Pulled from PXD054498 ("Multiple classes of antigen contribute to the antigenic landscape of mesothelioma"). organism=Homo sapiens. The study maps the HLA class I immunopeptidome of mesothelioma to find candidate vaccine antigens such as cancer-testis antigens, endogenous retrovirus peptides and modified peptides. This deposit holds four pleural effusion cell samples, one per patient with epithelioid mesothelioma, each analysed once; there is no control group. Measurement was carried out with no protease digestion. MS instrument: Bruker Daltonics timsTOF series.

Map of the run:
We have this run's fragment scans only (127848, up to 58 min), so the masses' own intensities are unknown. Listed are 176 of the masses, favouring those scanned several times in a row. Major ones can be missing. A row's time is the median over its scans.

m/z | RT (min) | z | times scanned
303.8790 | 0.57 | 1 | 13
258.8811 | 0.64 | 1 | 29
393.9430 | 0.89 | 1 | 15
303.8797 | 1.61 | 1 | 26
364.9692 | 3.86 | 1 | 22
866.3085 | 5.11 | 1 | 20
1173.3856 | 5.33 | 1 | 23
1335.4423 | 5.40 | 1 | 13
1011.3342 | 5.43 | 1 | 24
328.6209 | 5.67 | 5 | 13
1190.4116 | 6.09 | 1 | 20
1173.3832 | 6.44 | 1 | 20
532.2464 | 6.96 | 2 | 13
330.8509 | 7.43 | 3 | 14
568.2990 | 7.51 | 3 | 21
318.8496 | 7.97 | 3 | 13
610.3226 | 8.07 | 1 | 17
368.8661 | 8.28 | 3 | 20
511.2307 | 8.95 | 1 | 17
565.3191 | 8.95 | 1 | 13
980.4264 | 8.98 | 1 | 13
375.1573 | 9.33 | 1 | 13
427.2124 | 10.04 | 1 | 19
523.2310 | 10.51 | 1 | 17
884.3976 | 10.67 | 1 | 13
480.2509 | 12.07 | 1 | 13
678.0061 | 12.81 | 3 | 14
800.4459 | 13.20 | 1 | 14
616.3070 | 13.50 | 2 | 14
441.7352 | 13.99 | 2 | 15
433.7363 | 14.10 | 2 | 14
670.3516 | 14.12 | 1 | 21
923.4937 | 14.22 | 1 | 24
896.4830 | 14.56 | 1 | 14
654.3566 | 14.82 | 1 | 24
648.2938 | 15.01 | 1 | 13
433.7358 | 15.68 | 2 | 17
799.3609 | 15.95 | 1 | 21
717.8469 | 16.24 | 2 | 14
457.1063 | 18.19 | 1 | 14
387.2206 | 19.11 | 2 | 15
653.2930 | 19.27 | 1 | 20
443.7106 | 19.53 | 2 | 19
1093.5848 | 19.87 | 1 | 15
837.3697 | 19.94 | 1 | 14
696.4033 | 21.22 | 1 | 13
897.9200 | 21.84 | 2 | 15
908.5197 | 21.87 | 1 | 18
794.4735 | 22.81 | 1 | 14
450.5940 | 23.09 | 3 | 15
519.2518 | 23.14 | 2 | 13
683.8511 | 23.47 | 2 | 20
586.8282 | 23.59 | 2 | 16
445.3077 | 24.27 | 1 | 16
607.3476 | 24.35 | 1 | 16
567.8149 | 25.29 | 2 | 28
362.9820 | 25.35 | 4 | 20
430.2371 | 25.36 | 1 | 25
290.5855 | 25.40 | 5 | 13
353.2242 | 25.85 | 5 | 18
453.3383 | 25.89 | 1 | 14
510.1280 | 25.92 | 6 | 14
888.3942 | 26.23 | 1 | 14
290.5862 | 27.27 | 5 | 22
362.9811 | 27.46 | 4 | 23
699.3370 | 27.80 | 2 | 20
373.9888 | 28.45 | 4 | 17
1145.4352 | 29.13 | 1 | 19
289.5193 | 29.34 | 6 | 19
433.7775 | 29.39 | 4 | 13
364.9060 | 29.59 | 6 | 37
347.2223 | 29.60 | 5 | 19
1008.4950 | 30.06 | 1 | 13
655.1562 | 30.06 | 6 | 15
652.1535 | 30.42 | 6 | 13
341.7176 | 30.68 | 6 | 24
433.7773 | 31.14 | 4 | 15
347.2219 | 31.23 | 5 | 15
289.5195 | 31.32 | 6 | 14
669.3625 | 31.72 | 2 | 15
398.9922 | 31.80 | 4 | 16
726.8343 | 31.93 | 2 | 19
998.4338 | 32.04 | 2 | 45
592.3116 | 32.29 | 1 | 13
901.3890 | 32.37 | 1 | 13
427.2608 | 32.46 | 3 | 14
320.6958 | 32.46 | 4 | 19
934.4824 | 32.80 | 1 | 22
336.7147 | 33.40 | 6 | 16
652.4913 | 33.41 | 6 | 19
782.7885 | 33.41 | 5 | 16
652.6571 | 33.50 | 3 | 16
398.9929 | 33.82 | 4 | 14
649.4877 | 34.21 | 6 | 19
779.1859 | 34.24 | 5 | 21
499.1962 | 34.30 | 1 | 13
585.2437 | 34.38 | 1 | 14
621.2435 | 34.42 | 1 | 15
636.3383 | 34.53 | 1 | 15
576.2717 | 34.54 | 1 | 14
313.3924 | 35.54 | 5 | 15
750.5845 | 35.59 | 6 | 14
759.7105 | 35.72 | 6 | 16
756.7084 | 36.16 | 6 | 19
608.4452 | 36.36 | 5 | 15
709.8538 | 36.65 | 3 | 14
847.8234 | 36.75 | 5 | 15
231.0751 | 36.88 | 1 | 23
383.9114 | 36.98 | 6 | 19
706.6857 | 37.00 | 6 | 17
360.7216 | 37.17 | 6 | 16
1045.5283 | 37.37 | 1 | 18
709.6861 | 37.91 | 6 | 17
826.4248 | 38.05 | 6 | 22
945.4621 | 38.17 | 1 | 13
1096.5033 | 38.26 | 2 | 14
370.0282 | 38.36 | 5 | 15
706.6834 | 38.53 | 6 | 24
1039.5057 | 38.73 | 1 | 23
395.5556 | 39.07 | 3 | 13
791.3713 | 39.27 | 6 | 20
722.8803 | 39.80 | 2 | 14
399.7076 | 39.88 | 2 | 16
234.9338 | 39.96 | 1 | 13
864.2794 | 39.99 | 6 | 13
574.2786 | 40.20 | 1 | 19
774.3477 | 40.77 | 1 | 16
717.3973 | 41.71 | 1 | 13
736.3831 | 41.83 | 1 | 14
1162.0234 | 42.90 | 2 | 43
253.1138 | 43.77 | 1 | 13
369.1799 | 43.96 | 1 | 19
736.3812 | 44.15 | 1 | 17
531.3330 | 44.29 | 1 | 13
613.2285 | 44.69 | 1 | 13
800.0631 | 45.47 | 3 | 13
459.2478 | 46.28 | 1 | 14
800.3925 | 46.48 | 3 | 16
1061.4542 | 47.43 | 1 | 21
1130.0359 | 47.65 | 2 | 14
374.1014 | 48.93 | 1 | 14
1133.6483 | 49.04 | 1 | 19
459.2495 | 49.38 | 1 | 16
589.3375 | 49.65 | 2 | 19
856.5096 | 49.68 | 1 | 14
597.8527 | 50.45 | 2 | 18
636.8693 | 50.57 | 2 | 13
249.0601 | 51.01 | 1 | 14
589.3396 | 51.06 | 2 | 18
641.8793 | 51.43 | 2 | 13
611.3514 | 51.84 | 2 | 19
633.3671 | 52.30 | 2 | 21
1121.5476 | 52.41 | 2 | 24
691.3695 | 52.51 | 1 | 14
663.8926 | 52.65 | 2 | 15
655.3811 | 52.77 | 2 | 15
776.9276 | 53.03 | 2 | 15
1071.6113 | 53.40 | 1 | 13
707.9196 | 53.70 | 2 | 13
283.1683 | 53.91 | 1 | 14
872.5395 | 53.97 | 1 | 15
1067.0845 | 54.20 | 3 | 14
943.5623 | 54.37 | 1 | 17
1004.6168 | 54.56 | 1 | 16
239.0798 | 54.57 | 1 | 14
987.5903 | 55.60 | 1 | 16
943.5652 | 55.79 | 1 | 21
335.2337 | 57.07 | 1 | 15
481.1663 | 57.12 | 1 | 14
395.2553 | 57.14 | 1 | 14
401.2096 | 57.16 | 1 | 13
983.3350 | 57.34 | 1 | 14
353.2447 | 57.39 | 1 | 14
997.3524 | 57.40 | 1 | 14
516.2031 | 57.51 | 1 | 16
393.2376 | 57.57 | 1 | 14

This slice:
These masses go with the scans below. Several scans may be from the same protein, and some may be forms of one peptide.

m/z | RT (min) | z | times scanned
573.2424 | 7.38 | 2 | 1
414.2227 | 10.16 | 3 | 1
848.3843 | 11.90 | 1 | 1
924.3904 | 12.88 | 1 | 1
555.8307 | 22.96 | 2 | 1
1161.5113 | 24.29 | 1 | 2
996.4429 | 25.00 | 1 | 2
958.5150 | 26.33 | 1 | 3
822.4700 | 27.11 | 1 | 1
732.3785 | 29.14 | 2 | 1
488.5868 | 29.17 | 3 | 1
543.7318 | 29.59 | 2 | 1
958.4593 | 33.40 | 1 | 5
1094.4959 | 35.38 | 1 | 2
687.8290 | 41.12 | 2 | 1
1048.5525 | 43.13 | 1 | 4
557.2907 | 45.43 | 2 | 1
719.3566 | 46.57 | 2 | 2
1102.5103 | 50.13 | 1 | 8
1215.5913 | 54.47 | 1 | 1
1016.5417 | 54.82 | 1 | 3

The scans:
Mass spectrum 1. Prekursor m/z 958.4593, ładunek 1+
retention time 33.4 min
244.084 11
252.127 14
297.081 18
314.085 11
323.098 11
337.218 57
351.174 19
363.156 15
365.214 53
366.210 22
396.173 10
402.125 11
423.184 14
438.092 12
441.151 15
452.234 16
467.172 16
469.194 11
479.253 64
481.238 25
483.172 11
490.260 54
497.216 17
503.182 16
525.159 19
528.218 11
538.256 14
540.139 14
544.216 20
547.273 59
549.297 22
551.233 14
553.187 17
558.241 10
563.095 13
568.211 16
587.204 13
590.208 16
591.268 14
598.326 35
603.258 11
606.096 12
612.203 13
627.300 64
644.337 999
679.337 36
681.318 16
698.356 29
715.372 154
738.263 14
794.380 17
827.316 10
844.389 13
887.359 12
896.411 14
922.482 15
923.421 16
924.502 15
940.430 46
Likeliest peptide: NEAPGPINF [secure, 99%]
Fragment ions: {"644.337": "y6", "715.372": "y7", "627.300": "y6-NH3", "479.253": "PGPIN internal", "547.273": "y5", "490.260": "y4", "365.214": "PGPI internal", "940.430": "prec-H2O", "679.337": "b7", "698.356": "y7-NH3", "252.127": "PGP internal", "844.389": "y8", "244.084": "b2", "469.194": "b5"}

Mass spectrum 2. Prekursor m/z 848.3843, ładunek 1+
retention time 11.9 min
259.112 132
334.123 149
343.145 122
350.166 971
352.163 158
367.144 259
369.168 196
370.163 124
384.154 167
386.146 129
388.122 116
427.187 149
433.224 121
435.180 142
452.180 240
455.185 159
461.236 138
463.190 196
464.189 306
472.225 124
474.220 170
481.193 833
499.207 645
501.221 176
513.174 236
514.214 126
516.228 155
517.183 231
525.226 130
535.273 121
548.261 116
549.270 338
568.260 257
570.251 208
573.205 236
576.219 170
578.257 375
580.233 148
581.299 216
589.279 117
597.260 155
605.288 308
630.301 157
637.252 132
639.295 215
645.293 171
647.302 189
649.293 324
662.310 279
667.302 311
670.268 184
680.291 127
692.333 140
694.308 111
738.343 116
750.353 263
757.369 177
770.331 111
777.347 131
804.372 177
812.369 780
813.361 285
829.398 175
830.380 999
Likeliest peptide: GEGGPTPAY [probable, 90%]
Fragment ions: {"830.380": "prec-H2O", "350.166": "y3", "481.193": "b6-H2O", "499.207": "b6", "578.257": "b7-H2O", "649.293": "b8-H2O", "667.302": "b8", "605.288": "y6", "662.310": "y7", "639.295": "a8", "548.261": "y5"}

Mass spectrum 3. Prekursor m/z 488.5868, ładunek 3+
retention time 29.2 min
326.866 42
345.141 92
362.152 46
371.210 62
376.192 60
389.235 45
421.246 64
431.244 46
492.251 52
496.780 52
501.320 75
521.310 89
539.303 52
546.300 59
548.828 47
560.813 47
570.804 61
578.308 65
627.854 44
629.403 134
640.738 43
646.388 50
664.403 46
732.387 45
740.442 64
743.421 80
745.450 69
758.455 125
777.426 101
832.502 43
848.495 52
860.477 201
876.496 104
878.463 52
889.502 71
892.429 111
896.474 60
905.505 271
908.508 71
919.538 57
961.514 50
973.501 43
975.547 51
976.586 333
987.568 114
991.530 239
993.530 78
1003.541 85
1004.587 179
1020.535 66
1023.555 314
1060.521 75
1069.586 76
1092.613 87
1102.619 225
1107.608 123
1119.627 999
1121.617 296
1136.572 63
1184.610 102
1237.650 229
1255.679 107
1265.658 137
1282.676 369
Likeliest peptide: KMKLKEFVDYY [secure, 99%]
Fragment ions: {"1119.627": "b9", "1282.676": "b10", "976.586": "a8", "905.505": "b7", "1004.587": "b8", "1265.658": "b10-NH3", "629.403": "b5", "758.455": "b6", "987.568": "b8-NH3", "345.141": "y2", "501.320": "b4", "740.442": "b6-H2O", "371.210": "b3-NH3", "732.387": "prec 2+"}

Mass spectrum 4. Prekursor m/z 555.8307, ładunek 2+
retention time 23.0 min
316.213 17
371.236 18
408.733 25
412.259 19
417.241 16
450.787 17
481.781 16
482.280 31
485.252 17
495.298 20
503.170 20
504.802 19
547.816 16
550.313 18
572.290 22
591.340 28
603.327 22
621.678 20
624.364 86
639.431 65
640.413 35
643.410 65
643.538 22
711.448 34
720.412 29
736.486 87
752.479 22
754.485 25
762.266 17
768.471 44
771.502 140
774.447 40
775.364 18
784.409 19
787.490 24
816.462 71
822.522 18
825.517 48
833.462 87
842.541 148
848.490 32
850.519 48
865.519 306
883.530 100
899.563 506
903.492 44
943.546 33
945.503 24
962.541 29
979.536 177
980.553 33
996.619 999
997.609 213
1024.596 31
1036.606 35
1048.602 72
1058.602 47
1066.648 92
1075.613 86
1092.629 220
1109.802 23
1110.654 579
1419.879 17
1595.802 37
Likeliest peptide: NPGAKRILEL [secure, 99%]
Fragment ions: {"996.619": "y9", "1110.654": "prec", "899.563": "y8", "997.609": "y9 isotope", "842.541": "y7", "771.502": "y6", "624.364": "b6", "643.410": "y5", "850.519": "b8", "825.517": "y7-NH3", "720.412": "b7-NH3", "962.541": "b9-NH3", "754.485": "y6-NH3", "822.522": "a8"}

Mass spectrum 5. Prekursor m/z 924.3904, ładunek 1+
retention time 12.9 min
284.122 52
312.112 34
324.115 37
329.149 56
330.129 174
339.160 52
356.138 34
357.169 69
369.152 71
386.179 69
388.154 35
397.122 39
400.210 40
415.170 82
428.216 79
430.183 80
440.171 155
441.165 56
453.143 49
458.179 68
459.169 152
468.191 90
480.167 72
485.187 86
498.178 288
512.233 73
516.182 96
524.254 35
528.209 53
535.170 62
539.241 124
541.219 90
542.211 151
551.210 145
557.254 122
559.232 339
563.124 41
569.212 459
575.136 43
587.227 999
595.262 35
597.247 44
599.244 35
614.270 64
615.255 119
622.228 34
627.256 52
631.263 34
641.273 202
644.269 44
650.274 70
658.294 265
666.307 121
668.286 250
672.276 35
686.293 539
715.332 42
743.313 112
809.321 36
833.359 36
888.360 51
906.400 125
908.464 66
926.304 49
Likeliest peptide: EEAEGAVGY [secure, 99%]
Fragment ions: {"587.227": "b6", "686.293": "b7", "569.212": "b6-H2O", "559.232": "a6", "498.178": "b5-H2O", "658.294": "a7", "668.286": "b7-H2O", "330.129": "b3", "459.169": "b4", "666.307": "y7", "743.313": "b8", "516.182": "b5", "357.169": "EGAV internal", "441.165": "b4-H2O", "595.262": "y6"}

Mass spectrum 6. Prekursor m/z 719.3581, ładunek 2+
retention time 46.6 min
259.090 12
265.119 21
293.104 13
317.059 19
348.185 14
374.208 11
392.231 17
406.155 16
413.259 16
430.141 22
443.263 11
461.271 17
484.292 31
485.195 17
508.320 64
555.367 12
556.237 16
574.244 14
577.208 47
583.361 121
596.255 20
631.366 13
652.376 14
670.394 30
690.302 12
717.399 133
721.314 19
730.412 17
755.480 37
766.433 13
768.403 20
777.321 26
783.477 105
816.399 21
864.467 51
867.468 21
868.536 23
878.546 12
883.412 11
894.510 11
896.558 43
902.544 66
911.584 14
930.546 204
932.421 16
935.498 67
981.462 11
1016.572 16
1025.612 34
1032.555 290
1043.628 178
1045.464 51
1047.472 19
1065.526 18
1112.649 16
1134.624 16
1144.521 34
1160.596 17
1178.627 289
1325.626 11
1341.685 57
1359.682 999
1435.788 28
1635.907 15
Likeliest peptide: EEFPAFPRAQVF [probable, 90%]
Fragment ions: {"1032.555": "y9", "717.399": "y6", "935.498": "y8", "864.467": "y7", "721.314": "b6", "485.195": "b4-H2O", "406.155": "b3", "556.237": "b5-H2O", "574.244": "b5", "259.090": "b2"}

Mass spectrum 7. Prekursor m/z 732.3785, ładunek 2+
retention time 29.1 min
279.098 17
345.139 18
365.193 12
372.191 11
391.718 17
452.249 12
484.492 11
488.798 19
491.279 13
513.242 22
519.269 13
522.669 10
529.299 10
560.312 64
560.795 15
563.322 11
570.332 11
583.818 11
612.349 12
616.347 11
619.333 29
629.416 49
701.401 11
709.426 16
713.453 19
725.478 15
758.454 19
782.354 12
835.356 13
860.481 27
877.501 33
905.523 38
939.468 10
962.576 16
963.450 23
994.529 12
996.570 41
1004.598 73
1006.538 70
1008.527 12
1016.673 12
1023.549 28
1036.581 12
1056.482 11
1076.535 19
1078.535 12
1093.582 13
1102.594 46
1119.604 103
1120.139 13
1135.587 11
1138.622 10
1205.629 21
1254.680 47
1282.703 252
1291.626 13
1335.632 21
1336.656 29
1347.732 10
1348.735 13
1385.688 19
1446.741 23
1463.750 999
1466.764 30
Same neutral mass as scan 3, in a different charge state and at about the same time. Shared peaks include scan 3's b5, b6, b7, b8, b9, b10 and y2.
Likeliest peptide: KMKLKEFVDYY [secure, 99%]
Fragment ions: {"1463.750": "prec", "1282.703": "b10", "1119.604": "b9", "1004.598": "b8", "560.312": "b9 2+", "629.416": "b5", "1254.680": "a10", "1102.594": "b9-NH3", "905.523": "b7", "1336.656": "y10 isotope", "963.450": "y7", "1335.632": "y10", "1076.535": "y8", "758.454": "b6", "345.139": "y2", "835.356": "y6"}

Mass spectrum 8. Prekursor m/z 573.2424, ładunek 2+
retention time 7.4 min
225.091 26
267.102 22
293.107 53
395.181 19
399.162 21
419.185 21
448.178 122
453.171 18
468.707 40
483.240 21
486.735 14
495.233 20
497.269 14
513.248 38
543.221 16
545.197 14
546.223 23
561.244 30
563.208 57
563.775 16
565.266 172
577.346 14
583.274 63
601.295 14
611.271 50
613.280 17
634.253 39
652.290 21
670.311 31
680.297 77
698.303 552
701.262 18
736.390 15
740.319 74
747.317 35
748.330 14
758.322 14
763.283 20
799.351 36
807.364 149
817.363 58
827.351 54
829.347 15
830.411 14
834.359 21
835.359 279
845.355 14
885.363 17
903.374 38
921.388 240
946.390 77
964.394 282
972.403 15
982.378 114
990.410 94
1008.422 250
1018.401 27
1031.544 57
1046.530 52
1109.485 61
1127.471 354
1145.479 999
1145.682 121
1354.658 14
Likeliest peptide: HSSSLADHEY [secure, 99%]
Fragment ions: {"1145.479": "prec", "698.303": "b7", "964.394": "b9", "835.359": "b8", "1008.422": "y9", "921.388": "y8", "565.266": "b6-H2O", "807.364": "a8", "448.178": "y3", "990.410": "y9-H2O", "946.390": "b9-H2O", "680.297": "b7-H2O", "583.274": "b6", "817.363": "b8-H2O", "563.208": "y4", "293.107": "y2-H2O", "634.253": "y5", "903.374": "y8-H2O", "747.317": "y6", "670.311": "a7", "225.091": "b2", "267.102": "HE internal", "399.162": "b4", "834.359": "y7", "453.171": "ADHE internal", "545.197": "y4-H2O", "748.330": "y6 isotope"}

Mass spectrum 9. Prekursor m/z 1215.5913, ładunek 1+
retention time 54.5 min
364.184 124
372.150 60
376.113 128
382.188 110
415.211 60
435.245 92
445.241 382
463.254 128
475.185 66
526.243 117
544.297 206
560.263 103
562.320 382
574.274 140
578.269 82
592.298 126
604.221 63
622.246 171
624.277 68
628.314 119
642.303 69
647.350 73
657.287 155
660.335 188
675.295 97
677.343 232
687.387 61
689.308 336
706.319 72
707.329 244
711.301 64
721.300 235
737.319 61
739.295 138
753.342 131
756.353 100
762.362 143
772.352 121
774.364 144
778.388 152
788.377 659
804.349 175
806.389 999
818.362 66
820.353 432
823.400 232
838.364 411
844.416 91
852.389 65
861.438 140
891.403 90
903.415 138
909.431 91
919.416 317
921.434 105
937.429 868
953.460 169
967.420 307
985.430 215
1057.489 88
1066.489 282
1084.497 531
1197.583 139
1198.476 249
Likeliest peptide: VYTVVDEMFL [secure, 99%]
Fragment ions: {"806.389": "b7", "937.429": "b8", "788.377": "b7-H2O", "1084.497": "b9", "562.320": "b5", "919.416": "b8-H2O", "1066.489": "b9-H2O", "677.343": "b6", "953.460": "y8", "778.388": "a7", "1197.583": "prec-H2O", "753.342": "y6", "376.113": "DEM internal", "463.254": "b4", "364.184": "b3", "909.431": "a8", "475.185": "VDEM internal", "415.211": "TVVD internal"}

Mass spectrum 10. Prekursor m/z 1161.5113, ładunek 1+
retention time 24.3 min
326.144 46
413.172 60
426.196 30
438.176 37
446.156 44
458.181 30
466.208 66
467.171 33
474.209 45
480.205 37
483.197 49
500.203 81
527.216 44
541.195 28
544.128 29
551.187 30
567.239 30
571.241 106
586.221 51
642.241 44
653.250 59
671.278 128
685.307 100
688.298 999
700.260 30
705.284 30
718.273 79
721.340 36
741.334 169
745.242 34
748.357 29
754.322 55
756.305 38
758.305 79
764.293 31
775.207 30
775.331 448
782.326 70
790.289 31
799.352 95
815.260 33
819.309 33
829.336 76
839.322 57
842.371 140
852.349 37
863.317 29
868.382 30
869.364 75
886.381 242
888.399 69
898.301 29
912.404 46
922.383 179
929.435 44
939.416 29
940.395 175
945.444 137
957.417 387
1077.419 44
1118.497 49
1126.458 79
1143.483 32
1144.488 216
Likeliest peptide: SEGISPNNSAW [secure, 99%]
Fragment ions: {"688.298": "y6", "775.331": "y7", "957.417": "b10", "886.381": "b9", "1144.488": "prec-NH3", "940.395": "b10-NH3", "945.444": "y9", "671.278": "y6-NH3", "685.307": "b7", "799.352": "b8", "758.305": "y7-NH3", "869.364": "b9-NH3", "782.326": "b8-NH3", "888.399": "y8", "413.172": "SPNN internal", "326.144": "PNN internal", "474.209": "b5", "929.435": "a10", "1143.483": "prec-H2O", "868.382": "b9-H2O", "939.416": "b10-H2O"}

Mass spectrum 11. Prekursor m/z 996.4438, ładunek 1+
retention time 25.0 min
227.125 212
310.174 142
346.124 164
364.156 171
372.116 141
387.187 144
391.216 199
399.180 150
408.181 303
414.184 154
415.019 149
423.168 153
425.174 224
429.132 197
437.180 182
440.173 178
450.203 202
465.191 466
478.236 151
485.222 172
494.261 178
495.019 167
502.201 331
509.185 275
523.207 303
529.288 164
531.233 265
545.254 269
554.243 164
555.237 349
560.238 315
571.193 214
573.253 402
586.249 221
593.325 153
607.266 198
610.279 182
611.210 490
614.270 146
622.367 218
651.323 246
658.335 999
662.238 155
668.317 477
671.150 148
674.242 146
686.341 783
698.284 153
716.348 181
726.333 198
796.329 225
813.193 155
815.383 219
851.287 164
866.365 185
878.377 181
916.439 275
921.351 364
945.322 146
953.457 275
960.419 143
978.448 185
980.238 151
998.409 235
Likeliest peptide: SEEVGALEY [secure, 99%]
Fragment ions: {"658.335": "a7", "686.341": "b7", "668.317": "b7-H2O", "573.253": "b6", "555.237": "b6-H2O", "502.201": "b5", "545.254": "a6", "651.323": "y6", "815.383": "b8", "978.448": "prec-H2O", "346.124": "b3"}

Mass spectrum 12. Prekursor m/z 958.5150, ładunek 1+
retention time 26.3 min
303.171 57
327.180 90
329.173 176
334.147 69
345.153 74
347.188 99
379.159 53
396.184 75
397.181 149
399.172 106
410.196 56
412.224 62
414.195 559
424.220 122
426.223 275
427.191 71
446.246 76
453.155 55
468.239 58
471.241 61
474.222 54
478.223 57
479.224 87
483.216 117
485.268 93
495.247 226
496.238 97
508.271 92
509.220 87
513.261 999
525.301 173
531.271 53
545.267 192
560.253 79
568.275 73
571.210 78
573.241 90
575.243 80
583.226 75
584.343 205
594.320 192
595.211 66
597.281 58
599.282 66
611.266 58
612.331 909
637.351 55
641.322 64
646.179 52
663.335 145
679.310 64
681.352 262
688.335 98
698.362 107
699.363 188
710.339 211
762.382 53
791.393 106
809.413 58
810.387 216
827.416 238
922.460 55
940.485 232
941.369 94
Likeliest peptide: SPTQVVSQL [uncertain, 55%] or PNLSTVSQI [uncertain, 40%]
Another sequence also explains some of the peaks.
Fragment ions (top candidate): {"513.261": "b5", "612.331": "b6", "414.195": "b4", "426.223": "PTQV internal", "681.352": "b7-H2O", "827.416": "b8", "940.485": "prec-H2O", "495.247": "b5-H2O", "810.387": "b8-NH3", "594.320": "b6-H2O", "699.363": "b7", "329.173": "y3-H2O", "525.301": "PTQVV internal", "347.188": "y3", "496.238": "b5-NH3", "485.268": "a5", "446.246": "y4", "396.184": "b4-H2O", "809.413": "b8-H2O"}

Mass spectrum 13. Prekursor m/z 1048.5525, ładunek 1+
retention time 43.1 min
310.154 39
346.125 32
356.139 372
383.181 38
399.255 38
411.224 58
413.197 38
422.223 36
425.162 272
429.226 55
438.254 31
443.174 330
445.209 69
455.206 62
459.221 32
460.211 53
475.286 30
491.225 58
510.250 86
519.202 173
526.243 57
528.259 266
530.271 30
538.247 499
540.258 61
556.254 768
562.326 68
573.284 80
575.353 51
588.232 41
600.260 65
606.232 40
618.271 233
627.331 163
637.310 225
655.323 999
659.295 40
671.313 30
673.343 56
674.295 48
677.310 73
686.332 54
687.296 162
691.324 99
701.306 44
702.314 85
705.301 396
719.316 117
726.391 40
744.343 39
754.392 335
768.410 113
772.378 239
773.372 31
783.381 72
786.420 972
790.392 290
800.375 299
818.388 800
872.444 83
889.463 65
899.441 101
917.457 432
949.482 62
Likeliest peptide: VYPEESLVI [secure, 99%]
Fragment ions: {"655.323": "PEESLV internal", "786.420": "y7", "818.388": "b7", "556.254": "PEESL internal", "917.457": "b8", "705.301": "b6", "356.139": "PEE internal", "443.174": "PEES internal", "800.375": "b7-H2O", "790.392": "a7", "618.271": "b5", "519.202": "YPEE internal", "687.296": "b6-H2O", "768.410": "y7-H2O", "899.441": "b8-H2O", "677.310": "a6", "600.260": "b5-H2O", "889.463": "a8", "949.482": "y8", "429.226": "ESLV internal", "346.125": "EES internal"}

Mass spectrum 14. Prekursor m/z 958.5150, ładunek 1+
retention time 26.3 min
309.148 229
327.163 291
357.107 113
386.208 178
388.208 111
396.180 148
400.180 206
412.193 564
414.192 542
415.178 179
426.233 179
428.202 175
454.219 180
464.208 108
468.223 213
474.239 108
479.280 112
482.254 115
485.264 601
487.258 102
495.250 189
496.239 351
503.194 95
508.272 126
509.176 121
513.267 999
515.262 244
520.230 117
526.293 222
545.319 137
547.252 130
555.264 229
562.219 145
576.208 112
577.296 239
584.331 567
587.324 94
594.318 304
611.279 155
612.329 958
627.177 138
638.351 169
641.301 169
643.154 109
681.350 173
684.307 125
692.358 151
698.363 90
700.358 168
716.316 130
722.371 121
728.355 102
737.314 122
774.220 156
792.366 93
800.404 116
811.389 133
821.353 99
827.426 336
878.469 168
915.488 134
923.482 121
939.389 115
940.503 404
Likeliest peptide: SPTQVVSQL [secure, 99%]
Fragment ions: {"513.267": "b5", "612.329": "b6", "485.264": "a5", "584.331": "a6", "414.192": "b4", "940.503": "prec-H2O", "496.239": "b5-NH3", "827.426": "b8", "594.318": "b6-H2O", "327.163": "PTQ internal", "309.148": "PTQ-H2O internal", "495.250": "b5-H2O", "426.233": "PTQV internal", "681.350": "b7-H2O", "396.180": "b4-H2O", "545.319": "y5"}

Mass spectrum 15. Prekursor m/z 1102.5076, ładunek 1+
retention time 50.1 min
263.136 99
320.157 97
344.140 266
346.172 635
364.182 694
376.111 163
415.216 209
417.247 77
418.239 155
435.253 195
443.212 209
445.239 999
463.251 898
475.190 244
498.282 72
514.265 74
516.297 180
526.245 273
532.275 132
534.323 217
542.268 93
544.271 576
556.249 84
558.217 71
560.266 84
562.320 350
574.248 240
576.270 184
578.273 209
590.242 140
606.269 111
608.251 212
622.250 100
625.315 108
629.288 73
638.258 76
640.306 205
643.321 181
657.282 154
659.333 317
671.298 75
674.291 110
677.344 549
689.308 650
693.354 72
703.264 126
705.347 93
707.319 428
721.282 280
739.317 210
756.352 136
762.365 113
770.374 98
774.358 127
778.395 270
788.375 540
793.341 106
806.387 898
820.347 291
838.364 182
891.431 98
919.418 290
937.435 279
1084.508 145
Against scan 9, the neutral mass is about 113.08 Da lighter. Recurring here: scan 9's b3, b4, b5, b6, b7 and b8.
Likeliest peptide: VYTVVDEMF [secure, 99%]
Fragment ions: {"445.239": "b4-H2O", "806.387": "b7", "463.251": "b4", "364.182": "b3", "677.344": "b6", "788.375": "b7-H2O", "562.320": "b5", "659.333": "b6-H2O", "919.418": "b8-H2O", "937.435": "b8", "778.395": "a7", "344.140": "VDE internal", "534.323": "a5", "739.317": "y6", "415.216": "TVVD internal", "443.212": "VVDE internal", "435.253": "a4", "376.111": "DEM internal", "1084.508": "prec-H2O", "622.250": "y5-H2O", "263.136": "b2"}

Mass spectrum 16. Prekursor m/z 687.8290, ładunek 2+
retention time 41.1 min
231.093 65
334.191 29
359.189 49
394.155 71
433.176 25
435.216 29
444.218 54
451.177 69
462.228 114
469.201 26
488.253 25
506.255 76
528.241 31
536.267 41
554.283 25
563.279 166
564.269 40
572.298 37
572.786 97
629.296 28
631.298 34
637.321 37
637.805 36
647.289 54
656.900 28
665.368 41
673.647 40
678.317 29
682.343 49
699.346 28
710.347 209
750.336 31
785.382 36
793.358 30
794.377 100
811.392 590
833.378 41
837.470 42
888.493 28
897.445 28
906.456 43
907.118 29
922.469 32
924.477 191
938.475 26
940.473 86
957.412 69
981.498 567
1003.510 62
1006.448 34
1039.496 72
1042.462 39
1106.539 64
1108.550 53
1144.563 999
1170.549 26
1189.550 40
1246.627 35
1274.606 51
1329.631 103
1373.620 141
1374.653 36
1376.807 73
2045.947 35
Likeliest peptide: TEYGLTFTEKW [secure, 99%]
Fragment ions: {"1144.563": "y9", "811.392": "y6", "981.498": "y8", "710.347": "y5", "924.477": "y7", "563.279": "y4", "462.228": "y3", "794.377": "b7-H2O", "572.786": "y9 2+", "506.255": "FTEK internal", "394.155": "b3", "451.177": "b4", "231.093": "b2", "444.218": "y3-H2O", "647.289": "b6-H2O", "359.189": "TEK internal", "906.456": "y7-H2O", "536.267": "a5", "564.269": "b5", "1042.462": "b9", "637.321": "y10 2+", "1374.653": "prec", "435.216": "YGLT internal", "1170.549": "b10", "433.176": "b4-H2O"}

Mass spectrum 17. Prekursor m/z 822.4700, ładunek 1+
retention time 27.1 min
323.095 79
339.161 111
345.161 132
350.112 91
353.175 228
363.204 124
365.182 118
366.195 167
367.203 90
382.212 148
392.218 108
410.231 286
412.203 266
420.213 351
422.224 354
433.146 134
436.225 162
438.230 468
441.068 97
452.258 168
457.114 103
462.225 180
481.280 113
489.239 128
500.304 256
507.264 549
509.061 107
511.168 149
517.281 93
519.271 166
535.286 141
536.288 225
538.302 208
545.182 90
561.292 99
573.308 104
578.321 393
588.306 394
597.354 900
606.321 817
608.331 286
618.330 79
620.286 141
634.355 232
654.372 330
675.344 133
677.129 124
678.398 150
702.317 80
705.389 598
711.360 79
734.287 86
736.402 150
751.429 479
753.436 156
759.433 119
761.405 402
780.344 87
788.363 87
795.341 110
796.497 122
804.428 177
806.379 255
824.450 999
Likeliest peptide: APGPPSVVV [secure, 99%]
Fragment ions: {"597.354": "y6", "606.321": "b7", "705.389": "b8", "751.429": "y8", "588.306": "b7-H2O", "578.321": "a7", "420.213": "b5", "654.372": "y7", "500.304": "y5", "535.286": "PGPPSV internal", "489.239": "b6-H2O", "339.161": "GPPS internal"}

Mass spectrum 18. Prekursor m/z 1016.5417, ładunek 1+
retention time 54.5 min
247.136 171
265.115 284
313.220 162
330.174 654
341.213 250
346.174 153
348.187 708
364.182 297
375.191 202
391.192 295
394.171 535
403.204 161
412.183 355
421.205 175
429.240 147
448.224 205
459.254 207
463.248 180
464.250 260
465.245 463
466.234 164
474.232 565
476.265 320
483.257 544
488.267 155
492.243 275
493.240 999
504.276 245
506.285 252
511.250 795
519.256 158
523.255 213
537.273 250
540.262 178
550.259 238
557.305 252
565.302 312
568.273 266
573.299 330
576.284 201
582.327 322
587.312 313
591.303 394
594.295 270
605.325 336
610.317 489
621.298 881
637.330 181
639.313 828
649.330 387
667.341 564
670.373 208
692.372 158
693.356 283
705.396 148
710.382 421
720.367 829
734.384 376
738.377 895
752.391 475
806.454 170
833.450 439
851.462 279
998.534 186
Likeliest peptide: VFTYVGALF [secure, 99%]
Fragment ions: {"493.240": "b4-H2O", "738.377": "b7", "720.367": "b7-H2O", "511.250": "b4", "348.187": "b3", "667.341": "b6", "483.257": "a4", "394.171": "FTY-H2O internal", "610.317": "b5", "752.391": "y7-H2O", "833.450": "b8-H2O", "710.382": "a7", "649.330": "b6-H2O", "412.183": "FTY internal", "582.327": "a5", "364.182": "TYV internal", "391.192": "YVGA internal", "851.462": "b8", "506.285": "y5", "341.213": "VGAL internal", "998.534": "prec-H2O", "421.205": "TYVG internal", "247.136": "b2", "346.174": "TYV-H2O internal"}

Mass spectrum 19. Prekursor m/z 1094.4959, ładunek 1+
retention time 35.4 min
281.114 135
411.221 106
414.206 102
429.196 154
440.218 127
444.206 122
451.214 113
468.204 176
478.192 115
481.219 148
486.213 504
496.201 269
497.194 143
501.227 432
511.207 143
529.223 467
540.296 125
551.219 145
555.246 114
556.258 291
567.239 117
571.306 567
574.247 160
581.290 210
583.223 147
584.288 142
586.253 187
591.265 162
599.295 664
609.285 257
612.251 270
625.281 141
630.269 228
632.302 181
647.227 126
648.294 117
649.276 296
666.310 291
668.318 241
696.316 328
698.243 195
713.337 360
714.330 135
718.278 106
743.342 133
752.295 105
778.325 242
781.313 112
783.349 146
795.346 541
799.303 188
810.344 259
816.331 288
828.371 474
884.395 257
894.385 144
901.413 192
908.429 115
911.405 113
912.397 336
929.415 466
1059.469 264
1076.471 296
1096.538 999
Likeliest peptide: GEIEGLNDTF [secure, 99%]
Fragment ions: {"599.295": "b6", "571.306": "a6", "795.346": "y7", "486.213": "b5", "828.371": "b8", "929.415": "b9", "713.337": "b7", "912.397": "b9-NH3", "696.316": "b7-NH3", "649.276": "y6-NH3", "1076.471": "prec-H2O", "666.310": "y6", "496.201": "y4", "609.285": "y5", "778.325": "y7-NH3", "581.290": "b6-H2O", "901.413": "a9", "468.204": "b5-H2O", "429.196": "b4", "714.330": "b7 isotope", "444.206": "LNDT internal", "648.294": "y6-H2O", "478.192": "y4-H2O", "908.429": "y8", "911.405": "b9-H2O"}

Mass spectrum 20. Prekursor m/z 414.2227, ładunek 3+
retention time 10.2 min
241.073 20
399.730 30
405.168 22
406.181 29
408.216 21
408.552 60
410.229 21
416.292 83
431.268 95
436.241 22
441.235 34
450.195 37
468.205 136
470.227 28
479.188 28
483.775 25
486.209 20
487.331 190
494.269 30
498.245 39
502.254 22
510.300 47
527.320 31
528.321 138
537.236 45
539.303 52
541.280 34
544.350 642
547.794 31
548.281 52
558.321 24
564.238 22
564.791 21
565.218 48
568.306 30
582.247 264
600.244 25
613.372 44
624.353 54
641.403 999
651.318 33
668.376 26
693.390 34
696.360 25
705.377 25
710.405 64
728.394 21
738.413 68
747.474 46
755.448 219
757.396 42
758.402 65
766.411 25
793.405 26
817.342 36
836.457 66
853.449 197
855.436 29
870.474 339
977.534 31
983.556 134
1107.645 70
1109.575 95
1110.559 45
Likeliest peptide: QELDNPGAKRI [secure, 99%]
Fragment ions: {"641.403": "y6", "544.350": "y5", "870.474": "y8", "582.247": "b5-H2O", "755.448": "y7", "853.449": "y8-NH3", "487.331": "y4", "468.205": "b4-H2O", "983.556": "y9", "1109.575": "b10", "416.292": "y3", "738.413": "y7-NH3", "408.552": "prec-NH3 3+", "548.281": "y10-NH3 2+", "527.320": "y5-NH3", "547.794": "y10-H2O 2+", "600.244": "b5", "483.775": "y9-NH3 2+", "408.216": "prec-H2O 3+", "486.209": "b4"}

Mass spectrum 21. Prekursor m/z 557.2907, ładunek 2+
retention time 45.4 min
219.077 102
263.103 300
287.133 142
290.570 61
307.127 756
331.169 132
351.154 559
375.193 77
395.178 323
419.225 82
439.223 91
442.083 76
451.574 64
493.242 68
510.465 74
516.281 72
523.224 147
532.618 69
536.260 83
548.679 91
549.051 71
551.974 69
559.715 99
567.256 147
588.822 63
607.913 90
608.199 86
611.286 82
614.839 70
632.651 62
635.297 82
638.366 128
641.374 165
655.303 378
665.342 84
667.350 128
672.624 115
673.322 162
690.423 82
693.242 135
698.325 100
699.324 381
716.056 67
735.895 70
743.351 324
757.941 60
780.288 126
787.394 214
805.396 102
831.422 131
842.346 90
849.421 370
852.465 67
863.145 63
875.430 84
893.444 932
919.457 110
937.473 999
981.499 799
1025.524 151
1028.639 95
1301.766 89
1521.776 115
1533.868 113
Likeliest peptide: unassigned

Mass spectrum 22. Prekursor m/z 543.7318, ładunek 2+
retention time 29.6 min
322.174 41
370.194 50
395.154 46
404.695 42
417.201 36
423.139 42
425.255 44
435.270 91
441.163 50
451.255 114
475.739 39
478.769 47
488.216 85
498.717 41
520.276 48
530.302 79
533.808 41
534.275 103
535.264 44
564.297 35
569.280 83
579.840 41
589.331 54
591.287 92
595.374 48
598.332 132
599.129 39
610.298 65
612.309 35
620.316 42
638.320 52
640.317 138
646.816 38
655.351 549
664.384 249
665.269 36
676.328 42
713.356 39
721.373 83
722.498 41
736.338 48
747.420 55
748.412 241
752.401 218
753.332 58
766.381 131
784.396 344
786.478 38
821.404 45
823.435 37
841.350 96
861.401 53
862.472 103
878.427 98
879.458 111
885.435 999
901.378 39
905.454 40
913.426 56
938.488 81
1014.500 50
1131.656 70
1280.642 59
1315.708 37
Likeliest peptide: DEAMAIGGHW [uncertain, 60%]
Fragment ions: {"640.317": "y6", "569.280": "y5"}
Probably mixed in: AETEGYLRF, 2+, precursor 543.26. Ions: y3 435.270, y4 598.332, y5 655.351, y6 784.396, y7 885.435, y8 1014.500

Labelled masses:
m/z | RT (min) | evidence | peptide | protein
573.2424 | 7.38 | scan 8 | HSSSLADHEY | PHF2
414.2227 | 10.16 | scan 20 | QELDNPGAKRI | XRCC6
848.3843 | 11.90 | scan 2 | GEGGPTPAY | SNX15
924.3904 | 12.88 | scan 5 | EEAEGAVGY | NFE2L1
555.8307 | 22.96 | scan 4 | NPGAKRILEL | XRCC6
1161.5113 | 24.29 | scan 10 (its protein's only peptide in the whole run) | SEGISPNNSAW | S100PBP (rests on one peptide)
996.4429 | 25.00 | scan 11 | SEEVGALEY | PHF2
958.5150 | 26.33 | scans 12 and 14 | SPTQVVSQL | MRTFA
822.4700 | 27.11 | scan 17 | APGPPSVVV | MRTFA
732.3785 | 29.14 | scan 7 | KMKLKEFVDYY | PHF2
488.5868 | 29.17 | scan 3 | KMKLKEFVDYY | PHF2
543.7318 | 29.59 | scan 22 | DEAMAIGGHW (uncertain) | CCAR1, if the peptide is right
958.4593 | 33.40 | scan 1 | NEAPGPINF | MYL12A (or a close relative)
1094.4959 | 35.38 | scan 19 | GEIEGLNDTF | ANP32E
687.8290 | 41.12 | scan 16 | TEYGLTFTEKW | VDAC1
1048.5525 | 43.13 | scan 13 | VYPEESLVI | XRCC6
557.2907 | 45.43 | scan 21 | unknown | -
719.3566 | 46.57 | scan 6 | EEFPAFPRAQVF | SNX15
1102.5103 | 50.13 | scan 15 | VYTVVDEMF | AP2S1
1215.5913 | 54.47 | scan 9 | VYTVVDEMFL | AP2S1
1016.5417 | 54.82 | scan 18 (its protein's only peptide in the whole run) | VFTYVGALF | RTN4 (rests on one peptide)

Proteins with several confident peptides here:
- Scans 2 and 6: 2 peptides of Sorting nexin-15 (SNX15, Q9NRS6). These scans cover residues 74-85 and 260-268 of its 342 residues.
- Scans 3, 7, 8 and 11: 3 peptides of Lysine-specific demethylase PHF2 (PHF2, O75151). These scans cover residues 171-181, 771-779 and 1017-1026 of its 1096 residues.
- Scans 4, 13 and 20: 3 peptides of X-ray repair cross-complementing protein 6 (XRCC6, P12956). These scans cover residues 106-119 and 368-376 of its 609 residues.
- Scans 9 and 15: 2 peptides of AP-2 complex subunit sigma (AP2S1, P53680). These scans cover residues 110-119 of its 142 residues.
- Scans 14 and 17: 2 peptides of Myocardin-related transcription factor A (MRTFA, Q969V6). These scans cover residues 156-164 and 615-623 of its 931 residues. Scan 12 may belong here too.